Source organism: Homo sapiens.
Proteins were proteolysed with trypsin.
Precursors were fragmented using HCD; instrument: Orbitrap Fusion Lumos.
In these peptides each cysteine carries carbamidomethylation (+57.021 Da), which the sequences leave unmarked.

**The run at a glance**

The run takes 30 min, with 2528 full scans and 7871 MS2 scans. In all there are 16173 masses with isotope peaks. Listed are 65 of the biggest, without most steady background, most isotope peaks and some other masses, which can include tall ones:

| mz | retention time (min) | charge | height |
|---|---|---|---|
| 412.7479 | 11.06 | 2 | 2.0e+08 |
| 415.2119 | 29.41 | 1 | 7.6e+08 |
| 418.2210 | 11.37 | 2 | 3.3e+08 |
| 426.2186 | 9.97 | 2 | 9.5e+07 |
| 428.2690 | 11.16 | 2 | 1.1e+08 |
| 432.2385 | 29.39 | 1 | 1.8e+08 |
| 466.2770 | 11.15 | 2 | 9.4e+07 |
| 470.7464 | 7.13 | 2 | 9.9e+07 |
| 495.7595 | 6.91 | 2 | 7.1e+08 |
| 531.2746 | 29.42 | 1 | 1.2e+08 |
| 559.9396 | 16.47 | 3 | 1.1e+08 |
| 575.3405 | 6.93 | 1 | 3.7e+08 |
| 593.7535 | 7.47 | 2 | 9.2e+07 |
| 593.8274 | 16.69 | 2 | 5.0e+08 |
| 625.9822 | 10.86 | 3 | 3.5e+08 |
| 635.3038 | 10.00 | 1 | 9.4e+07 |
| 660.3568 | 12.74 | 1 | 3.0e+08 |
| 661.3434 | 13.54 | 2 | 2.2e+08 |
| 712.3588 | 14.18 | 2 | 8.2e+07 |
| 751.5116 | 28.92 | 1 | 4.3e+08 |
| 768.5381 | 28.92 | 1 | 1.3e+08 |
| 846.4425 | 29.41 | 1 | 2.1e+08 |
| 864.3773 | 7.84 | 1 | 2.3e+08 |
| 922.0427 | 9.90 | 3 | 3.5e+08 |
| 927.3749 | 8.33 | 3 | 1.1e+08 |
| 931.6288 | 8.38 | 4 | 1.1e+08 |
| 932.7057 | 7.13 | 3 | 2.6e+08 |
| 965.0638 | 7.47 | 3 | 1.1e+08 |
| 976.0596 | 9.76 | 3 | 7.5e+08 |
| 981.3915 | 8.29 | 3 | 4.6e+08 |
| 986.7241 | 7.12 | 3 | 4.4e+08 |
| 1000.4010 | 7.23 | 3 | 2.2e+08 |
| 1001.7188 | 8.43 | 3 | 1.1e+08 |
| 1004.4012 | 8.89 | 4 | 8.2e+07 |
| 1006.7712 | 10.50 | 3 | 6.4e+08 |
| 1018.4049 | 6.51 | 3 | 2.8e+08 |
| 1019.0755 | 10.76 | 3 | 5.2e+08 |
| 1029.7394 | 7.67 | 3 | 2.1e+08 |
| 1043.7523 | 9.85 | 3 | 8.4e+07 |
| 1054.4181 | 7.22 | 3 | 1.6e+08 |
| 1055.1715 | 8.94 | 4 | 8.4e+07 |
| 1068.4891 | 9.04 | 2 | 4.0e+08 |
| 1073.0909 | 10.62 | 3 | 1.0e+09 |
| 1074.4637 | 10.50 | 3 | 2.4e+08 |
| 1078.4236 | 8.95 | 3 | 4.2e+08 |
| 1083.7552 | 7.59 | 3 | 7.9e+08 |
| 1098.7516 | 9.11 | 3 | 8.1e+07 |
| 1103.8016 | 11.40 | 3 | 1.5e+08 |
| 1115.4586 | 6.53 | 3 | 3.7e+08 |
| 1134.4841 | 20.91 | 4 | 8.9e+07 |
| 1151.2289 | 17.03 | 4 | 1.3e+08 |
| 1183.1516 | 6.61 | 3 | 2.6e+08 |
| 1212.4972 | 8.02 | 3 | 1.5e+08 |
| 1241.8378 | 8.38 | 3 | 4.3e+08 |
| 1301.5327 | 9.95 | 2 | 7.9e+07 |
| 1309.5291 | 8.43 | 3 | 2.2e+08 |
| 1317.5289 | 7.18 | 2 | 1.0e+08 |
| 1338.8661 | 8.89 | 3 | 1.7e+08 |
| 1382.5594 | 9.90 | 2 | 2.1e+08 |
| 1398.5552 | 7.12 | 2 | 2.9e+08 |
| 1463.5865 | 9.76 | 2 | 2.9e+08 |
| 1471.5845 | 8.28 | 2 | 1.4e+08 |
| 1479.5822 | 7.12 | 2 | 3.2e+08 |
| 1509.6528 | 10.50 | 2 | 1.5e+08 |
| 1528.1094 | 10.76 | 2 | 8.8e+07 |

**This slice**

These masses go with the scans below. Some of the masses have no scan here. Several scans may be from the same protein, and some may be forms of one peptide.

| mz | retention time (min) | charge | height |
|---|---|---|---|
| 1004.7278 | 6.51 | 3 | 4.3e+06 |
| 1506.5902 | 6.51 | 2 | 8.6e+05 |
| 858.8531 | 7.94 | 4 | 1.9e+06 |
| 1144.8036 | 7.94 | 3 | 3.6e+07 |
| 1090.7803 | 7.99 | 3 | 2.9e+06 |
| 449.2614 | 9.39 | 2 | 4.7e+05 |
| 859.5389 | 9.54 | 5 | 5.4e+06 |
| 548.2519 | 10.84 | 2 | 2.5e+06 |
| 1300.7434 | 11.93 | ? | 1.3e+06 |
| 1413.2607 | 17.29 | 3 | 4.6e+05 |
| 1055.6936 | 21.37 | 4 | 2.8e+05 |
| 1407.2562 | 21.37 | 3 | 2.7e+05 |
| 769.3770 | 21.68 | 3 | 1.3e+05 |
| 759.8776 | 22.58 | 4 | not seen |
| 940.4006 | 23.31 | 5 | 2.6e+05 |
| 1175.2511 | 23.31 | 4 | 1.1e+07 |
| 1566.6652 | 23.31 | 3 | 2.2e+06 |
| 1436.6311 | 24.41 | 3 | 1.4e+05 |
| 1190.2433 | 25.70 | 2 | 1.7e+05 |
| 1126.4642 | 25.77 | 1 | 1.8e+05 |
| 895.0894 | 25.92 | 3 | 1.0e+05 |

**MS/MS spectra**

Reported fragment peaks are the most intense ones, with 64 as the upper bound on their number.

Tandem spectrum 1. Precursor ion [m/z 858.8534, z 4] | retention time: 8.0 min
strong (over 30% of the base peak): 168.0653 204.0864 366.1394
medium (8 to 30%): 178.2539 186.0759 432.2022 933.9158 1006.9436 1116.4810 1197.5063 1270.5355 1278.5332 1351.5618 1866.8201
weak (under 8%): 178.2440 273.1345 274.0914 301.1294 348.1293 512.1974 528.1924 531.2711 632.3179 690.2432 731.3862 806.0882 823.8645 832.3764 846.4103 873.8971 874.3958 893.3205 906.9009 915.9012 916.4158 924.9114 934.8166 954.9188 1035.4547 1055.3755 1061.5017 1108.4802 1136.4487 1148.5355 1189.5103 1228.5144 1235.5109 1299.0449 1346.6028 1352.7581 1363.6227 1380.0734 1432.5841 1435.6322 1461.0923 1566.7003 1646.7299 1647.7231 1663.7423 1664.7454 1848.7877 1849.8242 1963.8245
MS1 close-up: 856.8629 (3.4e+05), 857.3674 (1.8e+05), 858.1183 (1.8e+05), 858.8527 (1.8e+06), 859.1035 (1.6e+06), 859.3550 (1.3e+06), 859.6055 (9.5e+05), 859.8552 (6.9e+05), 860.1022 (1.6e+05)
Fragment assignments:
366.1394	oxonium HexHexNAc
204.0864	oxonium HexNAc
168.0653	oxonium HexNAc-2H2O
933.9158	Y1++
1197.5063	Y4++
186.0759	oxonium HexNAc-H2O
1278.5332	Y5++
432.2022	y3+
1866.8201	Y1+
1006.9436	Y1+Fuc++
1035.4547	Y2++
528.1924	oxonium Hex2HexNAc
301.1294	b2+
832.3764	Y0++
731.3862	y6+
632.3179	y5+
1108.4802	Y2+Fuc++
273.1345	a2+
1664.7454	Y0+ iso1
512.1974	oxonium HexHexNAcFuc
1663.7423	Y0+
531.2711	y4+
1363.6227	y12+
1148.5355	y10+
1061.5017	y9+
846.4103	y7+
1346.6028	y12-NH3+
Best hit: HYTN(HexNAc4Hex5Fuc1)SSQDVTVPCR - 0.90

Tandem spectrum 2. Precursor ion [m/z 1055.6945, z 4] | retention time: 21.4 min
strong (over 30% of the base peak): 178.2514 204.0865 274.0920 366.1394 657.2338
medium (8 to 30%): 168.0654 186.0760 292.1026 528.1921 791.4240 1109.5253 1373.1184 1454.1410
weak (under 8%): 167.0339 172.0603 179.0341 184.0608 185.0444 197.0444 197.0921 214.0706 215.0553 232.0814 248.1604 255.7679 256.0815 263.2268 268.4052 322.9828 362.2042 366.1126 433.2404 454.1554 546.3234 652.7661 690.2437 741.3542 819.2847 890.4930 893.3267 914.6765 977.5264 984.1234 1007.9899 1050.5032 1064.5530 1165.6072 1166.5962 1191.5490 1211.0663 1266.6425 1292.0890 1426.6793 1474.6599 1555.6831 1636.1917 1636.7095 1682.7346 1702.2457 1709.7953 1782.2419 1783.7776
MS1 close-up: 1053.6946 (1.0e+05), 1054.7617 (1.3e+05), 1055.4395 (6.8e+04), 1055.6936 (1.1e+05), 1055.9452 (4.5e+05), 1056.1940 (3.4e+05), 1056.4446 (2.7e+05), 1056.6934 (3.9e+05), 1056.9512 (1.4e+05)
Fragment assignments:
366.1394	oxonium HexHexNAc
204.0865	oxonium HexNAc
274.0920	oxonium NeuAc-H2O
657.2338	oxonium HexHexNAcNeuAc
168.0654	oxonium HexNAc-2H2O
292.1026	oxonium NeuAc
186.0760	oxonium HexNAc-H2O
1109.5253	Y1++
1373.1184	Y4++
528.1921	oxonium Hex2HexNAc
1454.1410	Y5++
791.4240	y8+
1292.0890	Y3++
433.2404	y4+
1211.0663	Y2++
1064.5530	y11+
1266.6425	y13+
1007.9899	Y0++
1426.6793	y14+
362.2042	y3+
977.5264	y10+
546.3234	y5+
1165.6072	y12+
890.4930	y9+
248.1604	y2+
Best hit: VIDFN(HexNAc4Hex5NeuAc2)CTTSSVSSALANTK - 0.90

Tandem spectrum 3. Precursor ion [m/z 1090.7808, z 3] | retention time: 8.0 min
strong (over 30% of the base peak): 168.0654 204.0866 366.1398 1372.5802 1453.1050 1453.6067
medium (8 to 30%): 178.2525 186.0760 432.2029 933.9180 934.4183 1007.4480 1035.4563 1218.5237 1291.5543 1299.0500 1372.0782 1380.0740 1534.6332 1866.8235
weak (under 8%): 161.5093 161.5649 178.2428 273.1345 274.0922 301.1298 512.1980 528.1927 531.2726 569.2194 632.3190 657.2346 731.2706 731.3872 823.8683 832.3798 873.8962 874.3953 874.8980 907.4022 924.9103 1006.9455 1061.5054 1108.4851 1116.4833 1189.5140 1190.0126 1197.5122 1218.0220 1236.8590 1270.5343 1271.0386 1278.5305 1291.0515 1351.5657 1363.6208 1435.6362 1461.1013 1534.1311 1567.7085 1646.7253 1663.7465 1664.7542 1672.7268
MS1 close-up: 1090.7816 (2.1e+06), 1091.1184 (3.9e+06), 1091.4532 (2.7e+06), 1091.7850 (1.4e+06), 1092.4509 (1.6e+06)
Fragment assignments:
366.1398	oxonium HexHexNAc
204.0866	oxonium HexNAc
168.0654	oxonium HexNAc-2H2O
934.4183	Y1++ iso1
186.0760	oxonium HexNAc-H2O
432.2029	y3+
933.9180	Y1++
1035.4563	Y2++
1866.8235	Y1+
1007.4480	Y1+Fuc++ iso1
301.1298	b2+
1006.9455	Y1+Fuc++
731.3872	y6+
1108.4851	Y2+Fuc++
1116.4833	Y3++
1664.7542	Y0+ iso1
1197.5122	Y4++
832.3798	Y0++
528.1927	oxonium Hex2HexNAc
632.3190	y5+
273.1345	a2+
1663.7465	Y0+
512.1980	oxonium HexHexNAcFuc
531.2726	y4+
1061.5054	y9+
1278.5305	Y5++
1363.6208	y12+
Best hit: HYTNSSQDVTVPCR with an N-glycan of about 1607 Da, composition not settled - 0.90

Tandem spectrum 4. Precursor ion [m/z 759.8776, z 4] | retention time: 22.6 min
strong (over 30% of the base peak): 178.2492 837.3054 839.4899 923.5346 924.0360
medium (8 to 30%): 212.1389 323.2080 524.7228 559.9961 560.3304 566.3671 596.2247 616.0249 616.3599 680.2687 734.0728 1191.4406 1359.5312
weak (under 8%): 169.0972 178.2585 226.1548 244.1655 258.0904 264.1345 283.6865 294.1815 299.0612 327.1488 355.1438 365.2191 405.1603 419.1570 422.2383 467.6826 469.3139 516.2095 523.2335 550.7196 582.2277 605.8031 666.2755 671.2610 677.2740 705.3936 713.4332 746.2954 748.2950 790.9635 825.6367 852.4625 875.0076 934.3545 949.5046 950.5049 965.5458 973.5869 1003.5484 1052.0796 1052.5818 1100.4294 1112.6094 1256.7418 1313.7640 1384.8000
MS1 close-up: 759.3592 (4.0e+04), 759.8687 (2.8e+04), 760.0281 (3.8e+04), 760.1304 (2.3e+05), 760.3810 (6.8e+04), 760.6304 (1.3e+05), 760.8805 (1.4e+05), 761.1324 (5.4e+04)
Fragment assignments:
839.4899	y16++
924.0360	y18++ iso1
923.5346	y18++
837.3054	b6+
566.3671	y5+
596.2247	b9++
680.2687	b11++
560.3304	y16+++ iso1
1191.4406	b9+
323.2080	int(PPK)
1359.5312	b11+
616.3599	y18+++ iso1
559.9961	y16+++
734.0728	y21+++
616.0249	y18+++
355.1438	int(CPP)
790.9635	y15++
467.6826	b7++
713.4332	y6+
875.0076	y17++
677.2740	b5+
244.1655	y2+
1052.5818	y20++ iso1
1313.7640	y12+
523.2335	int(PPCPA)
1003.5484	y19++
419.1570	b6++
1256.7418	y11+
294.1815	int(PPV)
934.3545	b7+
516.2095	b8++
1384.8000	y13+
226.1548	y2-H2O+
169.0972	int(PA)
973.5869	y8+
283.6865	y5++
365.2191	int(APPV)
422.2383	int(PPVAG)
258.0904	int(CP)
1052.0796	y20++
469.3139	y4+
671.2610	b11-H2O++
Best hit: KCCVECPPCPAPPVAGPSVFLFPPKPK - 0.99

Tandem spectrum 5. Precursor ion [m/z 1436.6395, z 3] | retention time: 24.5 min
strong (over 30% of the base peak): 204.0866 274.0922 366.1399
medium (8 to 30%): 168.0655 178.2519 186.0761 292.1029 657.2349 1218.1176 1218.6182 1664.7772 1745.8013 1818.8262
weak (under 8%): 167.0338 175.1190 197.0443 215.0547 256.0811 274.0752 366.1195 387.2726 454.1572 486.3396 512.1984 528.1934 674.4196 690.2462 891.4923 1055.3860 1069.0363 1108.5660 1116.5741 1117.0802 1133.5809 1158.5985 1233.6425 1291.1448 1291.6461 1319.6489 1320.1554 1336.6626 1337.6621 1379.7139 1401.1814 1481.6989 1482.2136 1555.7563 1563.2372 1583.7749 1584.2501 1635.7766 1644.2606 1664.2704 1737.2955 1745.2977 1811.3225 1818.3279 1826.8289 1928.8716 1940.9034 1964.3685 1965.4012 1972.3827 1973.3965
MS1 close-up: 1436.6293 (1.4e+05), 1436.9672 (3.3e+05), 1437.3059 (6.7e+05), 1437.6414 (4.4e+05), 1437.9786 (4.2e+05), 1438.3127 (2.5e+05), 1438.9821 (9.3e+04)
Fragment assignments:
366.1399	oxonium HexHexNAc
204.0866	oxonium HexNAc
274.0922	oxonium NeuAc-H2O
657.2349	oxonium HexHexNAcNeuAc
168.0655	oxonium HexNAc-2H2O
186.0761	oxonium HexNAc-H2O
292.1029	oxonium NeuAc
1218.1176	Y1++
528.1934	oxonium Hex2HexNAc
1320.1554	Y2++ iso1
674.4196	y6+
175.1190	y1+
387.2726	y3+
1319.6489	Y2++
486.3396	y4+
1133.5809	y10+
1481.6989	Y4++
1379.7139	y12+
Best hit: LDAPTNLQFVNETDSTVLVR plus an N-glycan near 2076 Da; its composition is open - 0.90

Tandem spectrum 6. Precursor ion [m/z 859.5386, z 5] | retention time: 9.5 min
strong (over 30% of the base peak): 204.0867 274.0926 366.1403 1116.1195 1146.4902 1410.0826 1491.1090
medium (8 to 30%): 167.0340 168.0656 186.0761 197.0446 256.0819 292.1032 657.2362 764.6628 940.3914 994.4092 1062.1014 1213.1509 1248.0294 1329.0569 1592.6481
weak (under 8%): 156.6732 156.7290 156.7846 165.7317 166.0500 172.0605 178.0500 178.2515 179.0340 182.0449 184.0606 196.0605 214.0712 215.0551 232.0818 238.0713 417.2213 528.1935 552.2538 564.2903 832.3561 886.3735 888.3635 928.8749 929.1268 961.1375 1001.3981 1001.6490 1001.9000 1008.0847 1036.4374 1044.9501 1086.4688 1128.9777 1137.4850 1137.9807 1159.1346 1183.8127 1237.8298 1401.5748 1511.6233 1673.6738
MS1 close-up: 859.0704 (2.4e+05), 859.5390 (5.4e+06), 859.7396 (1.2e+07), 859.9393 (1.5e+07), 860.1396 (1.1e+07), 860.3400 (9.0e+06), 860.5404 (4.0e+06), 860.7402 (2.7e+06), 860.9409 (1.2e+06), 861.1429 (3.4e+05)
Fragment assignments: no assignments
Best hit: unknown

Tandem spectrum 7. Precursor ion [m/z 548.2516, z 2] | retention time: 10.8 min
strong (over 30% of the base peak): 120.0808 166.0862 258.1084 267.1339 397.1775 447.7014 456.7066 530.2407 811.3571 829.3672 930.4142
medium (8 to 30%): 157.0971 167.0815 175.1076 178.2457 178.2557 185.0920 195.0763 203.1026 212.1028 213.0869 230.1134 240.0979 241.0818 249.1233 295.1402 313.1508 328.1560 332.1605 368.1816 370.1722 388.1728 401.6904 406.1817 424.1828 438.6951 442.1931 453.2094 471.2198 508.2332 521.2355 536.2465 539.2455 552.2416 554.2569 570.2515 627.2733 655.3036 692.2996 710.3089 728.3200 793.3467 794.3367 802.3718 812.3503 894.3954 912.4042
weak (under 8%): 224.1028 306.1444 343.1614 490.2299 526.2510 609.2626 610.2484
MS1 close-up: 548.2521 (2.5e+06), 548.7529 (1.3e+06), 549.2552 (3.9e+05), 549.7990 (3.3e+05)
Fragment assignments:
166.0862	y1+
267.1339	y2+
120.0808	immonium F
829.3672	b8+
811.3571	b8-H2O+
258.1084	b2+
930.4142	b9+
728.3200	b7+
230.1134	a2+
313.1508	int(PSQ)
240.0979	b2-H2O+
185.0920	int(PS)
203.1026	int(TT)
241.0818	b2-NH3+
912.4042	b9-H2O+
539.2455	precursor-H2O++
295.1402	int(PSQ-H2O)
570.2515	b5+
710.3089	b7-H2O+
368.1816	y3+
175.1076	int(TT-CO)
370.1722	int(PSQG)
249.1233	y2-H2O+
167.0815	int(PS-H2O)
424.1828	b4-H2O+
627.2733	b6+
471.2198	int(PSQGT)
552.2416	b5-H2O+
157.0971	int(PS-CO)
442.1931	b4+
609.2626	b6-H2O+
610.2484	b6-NH3+
526.2510	y5+
Best hit: QEPSQGTTTF - 0.99

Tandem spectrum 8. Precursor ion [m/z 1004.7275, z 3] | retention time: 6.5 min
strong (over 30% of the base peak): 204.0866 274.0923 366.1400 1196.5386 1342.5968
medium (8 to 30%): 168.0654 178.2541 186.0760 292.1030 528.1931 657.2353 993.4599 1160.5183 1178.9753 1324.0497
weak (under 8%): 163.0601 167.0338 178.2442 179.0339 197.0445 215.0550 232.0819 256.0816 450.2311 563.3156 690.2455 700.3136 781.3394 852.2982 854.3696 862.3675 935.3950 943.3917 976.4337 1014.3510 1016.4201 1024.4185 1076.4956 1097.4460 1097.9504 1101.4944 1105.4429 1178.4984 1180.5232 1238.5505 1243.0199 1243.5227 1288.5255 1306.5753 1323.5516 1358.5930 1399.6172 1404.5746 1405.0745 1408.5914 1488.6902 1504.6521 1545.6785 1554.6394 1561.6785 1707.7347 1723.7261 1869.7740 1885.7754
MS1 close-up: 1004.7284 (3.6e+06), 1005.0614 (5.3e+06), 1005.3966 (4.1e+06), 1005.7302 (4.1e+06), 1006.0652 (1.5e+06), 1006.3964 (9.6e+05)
Fragment assignments:
204.0866	oxonium HexNAc
366.1400	oxonium HexHexNAc
1196.5386	Y1+
1342.5968	Y1+Fuc+
274.0923	oxonium NeuAc-H2O
168.0654	oxonium HexNAc-2H2O
657.2353	oxonium HexHexNAcNeuAc
186.0760	oxonium HexNAc-H2O
993.4599	Y0+
528.1931	oxonium Hex2HexNAc
292.1030	oxonium NeuAc
862.3675	Y4++
1399.6172	Y2+
943.3917	Y5++
781.3394	Y3++
563.3156	y5+
1723.7261	Y4+
700.3136	Y2++
1561.6785	Y3+
1545.6785	Y2+Fuc+
450.2311	y4+
1885.7754	Y5+
Best hit: N(HexNAc3Hex6Fuc1NeuAc1)NSDISSTR - 0.90

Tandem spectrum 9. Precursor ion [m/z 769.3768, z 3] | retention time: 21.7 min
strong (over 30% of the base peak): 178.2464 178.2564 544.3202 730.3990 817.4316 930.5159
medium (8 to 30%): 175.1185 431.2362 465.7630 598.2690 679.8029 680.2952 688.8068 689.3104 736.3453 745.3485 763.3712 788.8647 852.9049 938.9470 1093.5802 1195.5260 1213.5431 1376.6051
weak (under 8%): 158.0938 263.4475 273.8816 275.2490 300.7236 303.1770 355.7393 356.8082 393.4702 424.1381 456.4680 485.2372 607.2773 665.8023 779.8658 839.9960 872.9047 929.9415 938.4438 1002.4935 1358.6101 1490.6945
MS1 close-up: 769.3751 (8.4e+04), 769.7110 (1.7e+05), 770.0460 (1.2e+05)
Fragment assignments:
817.4316	y6+
930.5159	y7+
730.3990	y5+
544.3202	y4+
431.2362	y3+
1213.5431	b12+
745.3485	b14++
763.3712	precursor-H2O+++
1093.5802	y8+
689.3104	b13++ iso1
788.8647	b15++
1376.6051	b13+
679.8029	b13-H2O++
598.2690	b12-H2O++
938.9470	b17++ iso1
736.3453	b14-H2O++
680.2952	b13-NH3++
688.8068	b13++
175.1185	y1+
1195.5260	b12-H2O+
852.9049	y14++
465.7630	y7++
929.9415	b17-NH3++
872.9047	b16-H2O++
607.2773	b12++
938.4438	b17++
303.1770	y2+
779.8658	b15-H2O++
485.2372	b5-H2O+
158.0938	y1-NH3+
Best hit: SSQSLVHSDGNTYLSWLQQR - 0.90

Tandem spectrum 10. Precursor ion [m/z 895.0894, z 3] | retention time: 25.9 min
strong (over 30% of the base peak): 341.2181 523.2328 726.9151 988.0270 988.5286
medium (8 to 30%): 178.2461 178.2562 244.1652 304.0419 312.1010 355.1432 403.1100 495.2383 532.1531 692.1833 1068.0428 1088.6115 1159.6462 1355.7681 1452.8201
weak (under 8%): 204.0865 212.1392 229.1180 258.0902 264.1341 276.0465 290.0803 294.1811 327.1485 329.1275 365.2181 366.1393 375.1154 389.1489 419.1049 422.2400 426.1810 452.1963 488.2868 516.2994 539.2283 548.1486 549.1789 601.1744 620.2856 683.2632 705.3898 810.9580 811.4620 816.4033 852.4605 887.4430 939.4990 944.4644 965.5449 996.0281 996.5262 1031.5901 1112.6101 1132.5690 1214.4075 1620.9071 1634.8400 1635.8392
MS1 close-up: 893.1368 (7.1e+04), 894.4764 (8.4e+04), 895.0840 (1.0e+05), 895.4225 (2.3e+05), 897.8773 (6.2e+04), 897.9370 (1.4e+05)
Fragment assignments:
988.5286	y19++ iso1
726.9151	y14++
988.0270	y19++
523.2328	int(PPCPA)
341.2181	y3+
1452.8201	y14+
355.1432	int(CPP)
1068.0428	y20++
1355.7681	y13+
1088.6115	y10+
244.1652	y2+
1159.6462	y11+
229.1180	int(VE)
549.1789	b4+
1031.5901	y9+
811.4620	y16++ iso1
294.1811	int(PPV)
365.2181	int(APPV)
290.0803	int(EC)
488.2868	y4+
810.9580	y16++
426.1810	int(PCPA)
389.1489	int(CVE)
1620.9071	y16+
452.1963	int(PPCP)
422.2400	int(PPVAG)
258.0902	int(CP)
939.4990	y18++
1132.5690	y21++
516.2994	y9++
620.2856	int(PPCPAP)
329.1275	int(CPA)
Best hit: CCVECPPCPAPPVAGPSVFLFPPK - 0.99

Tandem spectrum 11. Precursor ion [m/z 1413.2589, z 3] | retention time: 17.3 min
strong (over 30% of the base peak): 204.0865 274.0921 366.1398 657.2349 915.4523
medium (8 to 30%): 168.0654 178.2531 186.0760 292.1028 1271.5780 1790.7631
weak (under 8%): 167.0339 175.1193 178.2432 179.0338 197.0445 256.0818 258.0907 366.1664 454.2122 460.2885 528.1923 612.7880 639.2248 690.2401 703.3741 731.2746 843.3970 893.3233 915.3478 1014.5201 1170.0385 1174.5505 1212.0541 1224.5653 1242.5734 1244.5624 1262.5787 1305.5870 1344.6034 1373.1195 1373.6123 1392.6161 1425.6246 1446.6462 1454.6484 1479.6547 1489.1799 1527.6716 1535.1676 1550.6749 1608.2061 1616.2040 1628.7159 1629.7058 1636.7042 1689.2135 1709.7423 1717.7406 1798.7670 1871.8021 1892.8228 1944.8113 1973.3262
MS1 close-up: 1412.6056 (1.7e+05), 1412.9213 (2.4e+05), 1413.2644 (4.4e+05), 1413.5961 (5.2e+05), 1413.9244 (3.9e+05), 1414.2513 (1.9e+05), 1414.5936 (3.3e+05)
Fragment assignments:
204.0865	oxonium HexNAc
366.1398	oxonium HexHexNAc
274.0921	oxonium NeuAc-H2O
915.4523	y8+
657.2349	oxonium HexHexNAcNeuAc
186.0760	oxonium HexNAc-H2O
168.0654	oxonium HexNAc-2H2O
292.1028	oxonium NeuAc
1271.5780	Y1++
528.1923	oxonium Hex2HexNAc
1479.6547	y13+
1636.7042	b15+
703.3741	y6+
1174.5505	y10+
1373.6123	Y2++ iso1
460.2885	y4+
1170.0385	Y0++
1616.2040	Y5++
1392.6161	y12+
1305.5870	y11+
1014.5201	y9+
1550.6749	y14+
1344.6034	Y1+Fuc++
1535.1676	Y4++
1373.1195	Y2++
843.3970	b8-NH3+
175.1193	y1+
Best hit: GLTFQQN(HexNAc4Hex4Fuc1NeuAc1)ASSMCVPDQDTAIR as its M+1 isotope - 0.90

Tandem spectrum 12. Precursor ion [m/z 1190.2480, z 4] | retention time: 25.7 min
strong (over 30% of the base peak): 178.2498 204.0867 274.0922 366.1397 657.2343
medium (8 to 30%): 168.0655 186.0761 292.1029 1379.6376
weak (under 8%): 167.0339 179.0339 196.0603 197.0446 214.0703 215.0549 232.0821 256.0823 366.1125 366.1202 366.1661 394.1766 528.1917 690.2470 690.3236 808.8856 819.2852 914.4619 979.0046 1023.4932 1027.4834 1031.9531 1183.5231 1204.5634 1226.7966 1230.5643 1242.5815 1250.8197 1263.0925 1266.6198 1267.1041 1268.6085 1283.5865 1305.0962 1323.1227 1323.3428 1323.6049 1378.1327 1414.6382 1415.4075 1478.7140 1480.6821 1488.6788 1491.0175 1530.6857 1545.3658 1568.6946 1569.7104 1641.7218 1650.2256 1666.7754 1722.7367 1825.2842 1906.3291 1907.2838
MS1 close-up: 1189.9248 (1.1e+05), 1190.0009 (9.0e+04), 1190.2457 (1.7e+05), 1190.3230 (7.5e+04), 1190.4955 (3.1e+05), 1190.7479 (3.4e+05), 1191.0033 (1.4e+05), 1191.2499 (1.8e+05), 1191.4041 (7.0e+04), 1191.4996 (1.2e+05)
Fragment assignments:
366.1397	oxonium HexHexNAc
204.0867	oxonium HexNAc
274.0922	oxonium NeuAc-H2O
657.2343	oxonium HexHexNAcNeuAc
292.1029	oxonium NeuAc
168.0655	oxonium HexNAc-2H2O
186.0761	oxonium HexNAc-H2O
1379.6376	y12+
528.1917	oxonium Hex2HexNAc
1023.4932	y9+
1305.0962	Y1++
1378.1327	Y1+Fuc++
690.3236	y12++
1027.4834	b9+
1480.6821	b13+
1478.7140	y13+
1568.6946	Y4++
1183.5231	y10+
394.1766	y3+
Best hit: N(HexNAc4Hex5Fuc1NeuAc2)VSCPQLEVPVCPSGFQLSCK as its M+1 isotope - 0.90

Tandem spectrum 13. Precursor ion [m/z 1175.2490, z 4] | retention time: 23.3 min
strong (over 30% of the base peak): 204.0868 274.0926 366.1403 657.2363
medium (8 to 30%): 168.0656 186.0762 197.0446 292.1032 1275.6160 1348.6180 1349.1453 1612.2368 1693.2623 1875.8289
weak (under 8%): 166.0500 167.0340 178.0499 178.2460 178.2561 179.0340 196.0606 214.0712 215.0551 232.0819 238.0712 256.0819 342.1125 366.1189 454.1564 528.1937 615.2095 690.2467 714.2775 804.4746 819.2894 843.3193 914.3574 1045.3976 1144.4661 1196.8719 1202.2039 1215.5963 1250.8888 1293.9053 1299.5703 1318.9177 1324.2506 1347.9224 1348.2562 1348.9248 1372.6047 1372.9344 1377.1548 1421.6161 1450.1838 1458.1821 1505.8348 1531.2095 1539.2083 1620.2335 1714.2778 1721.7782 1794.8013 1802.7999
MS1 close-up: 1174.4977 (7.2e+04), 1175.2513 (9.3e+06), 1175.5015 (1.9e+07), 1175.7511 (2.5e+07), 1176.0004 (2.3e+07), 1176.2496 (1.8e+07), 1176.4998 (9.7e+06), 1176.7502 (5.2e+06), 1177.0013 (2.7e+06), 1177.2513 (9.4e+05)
Fragment assignments:
366.1403	oxonium HexHexNAc
204.0868	oxonium HexNAc
168.0656	oxonium HexNAc-2H2O
186.0762	oxonium HexNAc-H2O
1275.6160	Y1++
1539.2083	Y4++
528.1937	oxonium Hex2HexNAc
1377.1548	Y2++
342.1125	y2+
1620.2335	Y5++
1458.1821	Y3++
714.2775	y6+
1045.3976	y9+
1144.4661	y10+
615.2095	y5+
843.3193	y7+
804.4746	b8+
914.3574	y8+
Best hit: LAGKPTHVNVSVVMAEVDGTCY with an N-glycan of about 2351 Da, composition not settled - 0.90

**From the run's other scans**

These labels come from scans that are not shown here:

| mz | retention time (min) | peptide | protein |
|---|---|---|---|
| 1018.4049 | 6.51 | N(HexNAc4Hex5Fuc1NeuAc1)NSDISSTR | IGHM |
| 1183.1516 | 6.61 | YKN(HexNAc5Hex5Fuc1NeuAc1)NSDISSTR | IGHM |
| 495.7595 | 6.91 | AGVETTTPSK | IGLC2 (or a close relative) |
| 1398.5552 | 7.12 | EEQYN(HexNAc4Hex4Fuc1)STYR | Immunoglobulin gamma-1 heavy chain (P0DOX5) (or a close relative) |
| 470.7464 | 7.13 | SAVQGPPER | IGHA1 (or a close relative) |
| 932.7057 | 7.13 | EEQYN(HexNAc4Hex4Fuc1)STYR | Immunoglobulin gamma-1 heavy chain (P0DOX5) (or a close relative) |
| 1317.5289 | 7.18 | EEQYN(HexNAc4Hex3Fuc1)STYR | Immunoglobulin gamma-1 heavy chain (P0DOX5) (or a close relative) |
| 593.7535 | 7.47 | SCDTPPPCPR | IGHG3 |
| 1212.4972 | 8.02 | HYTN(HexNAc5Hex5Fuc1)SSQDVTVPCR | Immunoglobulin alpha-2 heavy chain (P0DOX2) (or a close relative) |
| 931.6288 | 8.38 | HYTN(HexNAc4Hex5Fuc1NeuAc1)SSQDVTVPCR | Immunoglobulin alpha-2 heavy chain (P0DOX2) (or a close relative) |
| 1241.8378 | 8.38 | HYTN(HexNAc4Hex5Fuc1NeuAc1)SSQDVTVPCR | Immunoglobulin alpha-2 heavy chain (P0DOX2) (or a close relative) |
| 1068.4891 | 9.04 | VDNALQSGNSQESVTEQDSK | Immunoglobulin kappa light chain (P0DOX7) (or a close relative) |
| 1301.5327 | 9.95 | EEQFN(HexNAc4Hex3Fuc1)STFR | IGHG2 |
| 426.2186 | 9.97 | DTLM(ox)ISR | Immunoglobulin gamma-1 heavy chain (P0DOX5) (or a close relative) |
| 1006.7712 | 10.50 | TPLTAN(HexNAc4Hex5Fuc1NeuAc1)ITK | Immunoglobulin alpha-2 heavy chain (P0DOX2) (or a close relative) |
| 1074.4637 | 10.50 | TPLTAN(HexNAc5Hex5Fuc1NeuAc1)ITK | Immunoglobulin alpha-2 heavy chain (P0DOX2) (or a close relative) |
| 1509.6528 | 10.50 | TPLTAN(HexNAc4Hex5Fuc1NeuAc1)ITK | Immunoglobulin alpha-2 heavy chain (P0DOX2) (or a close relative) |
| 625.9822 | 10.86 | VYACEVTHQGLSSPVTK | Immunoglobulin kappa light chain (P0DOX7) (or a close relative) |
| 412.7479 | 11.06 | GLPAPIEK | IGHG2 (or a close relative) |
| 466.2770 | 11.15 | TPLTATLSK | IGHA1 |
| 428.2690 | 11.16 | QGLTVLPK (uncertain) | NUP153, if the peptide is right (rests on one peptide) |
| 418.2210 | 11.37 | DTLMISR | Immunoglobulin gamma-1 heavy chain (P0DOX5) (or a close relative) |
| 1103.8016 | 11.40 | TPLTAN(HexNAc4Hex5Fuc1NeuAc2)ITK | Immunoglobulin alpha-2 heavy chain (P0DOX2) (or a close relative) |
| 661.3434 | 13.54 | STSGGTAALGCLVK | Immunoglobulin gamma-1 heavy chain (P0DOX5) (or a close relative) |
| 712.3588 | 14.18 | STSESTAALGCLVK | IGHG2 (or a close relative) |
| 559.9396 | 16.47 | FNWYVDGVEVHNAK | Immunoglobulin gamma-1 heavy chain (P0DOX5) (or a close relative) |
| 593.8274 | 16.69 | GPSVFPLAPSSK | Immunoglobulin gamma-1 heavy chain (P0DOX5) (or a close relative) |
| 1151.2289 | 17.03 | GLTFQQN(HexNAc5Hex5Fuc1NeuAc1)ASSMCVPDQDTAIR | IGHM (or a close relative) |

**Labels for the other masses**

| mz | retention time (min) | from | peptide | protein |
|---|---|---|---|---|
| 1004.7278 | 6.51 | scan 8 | N(HexNAc3Hex6Fuc1NeuAc1)NSDISSTR | IGHM |
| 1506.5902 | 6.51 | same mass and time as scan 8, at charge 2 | N(HexNAc3Hex6Fuc1NeuAc1)NSDISSTR | IGHM |
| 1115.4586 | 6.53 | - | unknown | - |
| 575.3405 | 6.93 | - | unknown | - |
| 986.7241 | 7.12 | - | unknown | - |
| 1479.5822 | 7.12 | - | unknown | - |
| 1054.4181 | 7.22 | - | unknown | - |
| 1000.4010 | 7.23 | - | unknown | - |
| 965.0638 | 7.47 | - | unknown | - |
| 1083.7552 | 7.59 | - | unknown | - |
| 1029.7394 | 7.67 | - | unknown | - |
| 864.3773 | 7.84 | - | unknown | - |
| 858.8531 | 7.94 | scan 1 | HYTN(HexNAc4Hex5Fuc1)SSQDVTVPCR | Immunoglobulin alpha-2 heavy chain (P0DOX2) (or a close relative) |
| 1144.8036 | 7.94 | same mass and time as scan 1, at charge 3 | HYTN(HexNAc4Hex5Fuc1)SSQDVTVPCR | Immunoglobulin alpha-2 heavy chain (P0DOX2) (or a close relative) |
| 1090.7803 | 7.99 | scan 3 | HYTNSSQDVTVPCR carrying about 1607 Da of N-glycan of unsettled composition | Immunoglobulin alpha-2 heavy chain (P0DOX2) (or a close relative) |
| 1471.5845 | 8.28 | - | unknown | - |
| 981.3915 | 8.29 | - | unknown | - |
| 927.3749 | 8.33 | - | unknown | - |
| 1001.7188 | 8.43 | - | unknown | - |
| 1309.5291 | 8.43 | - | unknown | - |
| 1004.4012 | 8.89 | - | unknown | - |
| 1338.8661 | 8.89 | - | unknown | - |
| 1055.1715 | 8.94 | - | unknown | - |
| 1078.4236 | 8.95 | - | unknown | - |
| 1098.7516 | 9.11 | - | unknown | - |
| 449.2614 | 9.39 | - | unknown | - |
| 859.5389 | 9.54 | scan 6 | unknown | - |
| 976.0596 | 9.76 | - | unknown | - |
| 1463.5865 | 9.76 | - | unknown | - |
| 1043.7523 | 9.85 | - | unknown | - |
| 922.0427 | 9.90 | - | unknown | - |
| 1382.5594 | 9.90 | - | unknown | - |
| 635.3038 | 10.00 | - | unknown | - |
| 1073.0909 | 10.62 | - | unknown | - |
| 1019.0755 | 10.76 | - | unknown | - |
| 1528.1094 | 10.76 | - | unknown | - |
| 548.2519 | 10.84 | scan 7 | QEPSQGTTTF | IGHA1 |
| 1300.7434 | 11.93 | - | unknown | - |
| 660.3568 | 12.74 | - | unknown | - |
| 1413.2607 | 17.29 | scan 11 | GLTFQQN(HexNAc4Hex4Fuc1NeuAc1)ASSMCVPDQDTAIR as its M+1 isotope | IGHM (or a close relative) |
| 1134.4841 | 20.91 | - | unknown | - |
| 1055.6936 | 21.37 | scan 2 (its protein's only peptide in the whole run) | VIDFN(HexNAc4Hex5NeuAc2)CTTSSVSSALANTK | HRG (rests on one peptide) |
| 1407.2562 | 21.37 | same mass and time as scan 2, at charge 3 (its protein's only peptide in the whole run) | VIDFN(HexNAc4Hex5NeuAc2)CTTSSVSSALANTK | HRG (rests on one peptide) |
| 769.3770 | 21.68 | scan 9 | SSQSLVHSDGNTYLSWLQQR | IGKV2D-24 (or a close relative) |
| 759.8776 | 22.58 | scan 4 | KCCVECPPCPAPPVAGPSVFLFPPKPK | IGHG2 |
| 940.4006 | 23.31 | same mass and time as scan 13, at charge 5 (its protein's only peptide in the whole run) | LAGKPTHVNVSVVMAEVDGTCY plus an N-glycan near 2351 Da; its composition is open | IGHA1 (rests on one peptide) |
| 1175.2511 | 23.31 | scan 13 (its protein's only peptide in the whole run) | LAGKPTHVNVSVVMAEVDGTCY, glycosylated (about 2351 Da of glycan, composition uncertain) | IGHA1 (rests on one peptide) |
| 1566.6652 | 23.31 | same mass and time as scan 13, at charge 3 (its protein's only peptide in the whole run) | LAGKPTHVNVSVVMAEVDGTCY with an N-glycan of about 2351 Da, composition not settled | IGHA1 (rests on one peptide) |
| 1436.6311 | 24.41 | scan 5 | LDAPTNLQFVNETDSTVLVR plus an N-glycan near 2076 Da; its composition is open | FN1 |
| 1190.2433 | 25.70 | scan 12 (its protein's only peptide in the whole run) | N(HexNAc4Hex5Fuc1NeuAc2)VSCPQLEVPVCPSGFQLSCK as its M+1 isotope | VWF (rests on one peptide) |
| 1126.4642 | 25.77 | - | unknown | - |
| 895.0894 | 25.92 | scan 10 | CCVECPPCPAPPVAGPSVFLFPPK | IGHG2 |
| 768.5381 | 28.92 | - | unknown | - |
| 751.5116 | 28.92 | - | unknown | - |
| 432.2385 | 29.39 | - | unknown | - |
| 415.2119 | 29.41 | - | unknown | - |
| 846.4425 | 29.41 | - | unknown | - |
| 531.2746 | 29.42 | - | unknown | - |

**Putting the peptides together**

- Scans 4 and 10: 2 peptides of Immunoglobulin heavy constant gamma 2 (IGHG2, P01859). These scans cover residues 101-127 of its 395 residues.
- Scans 8 and 11: 2 peptides of Immunoglobulin heavy constant mu (IGHM, P01871). These scans cover residues 46-54 and 203-223 of its 474 residues. 1 of the peptides could also come from a close relative.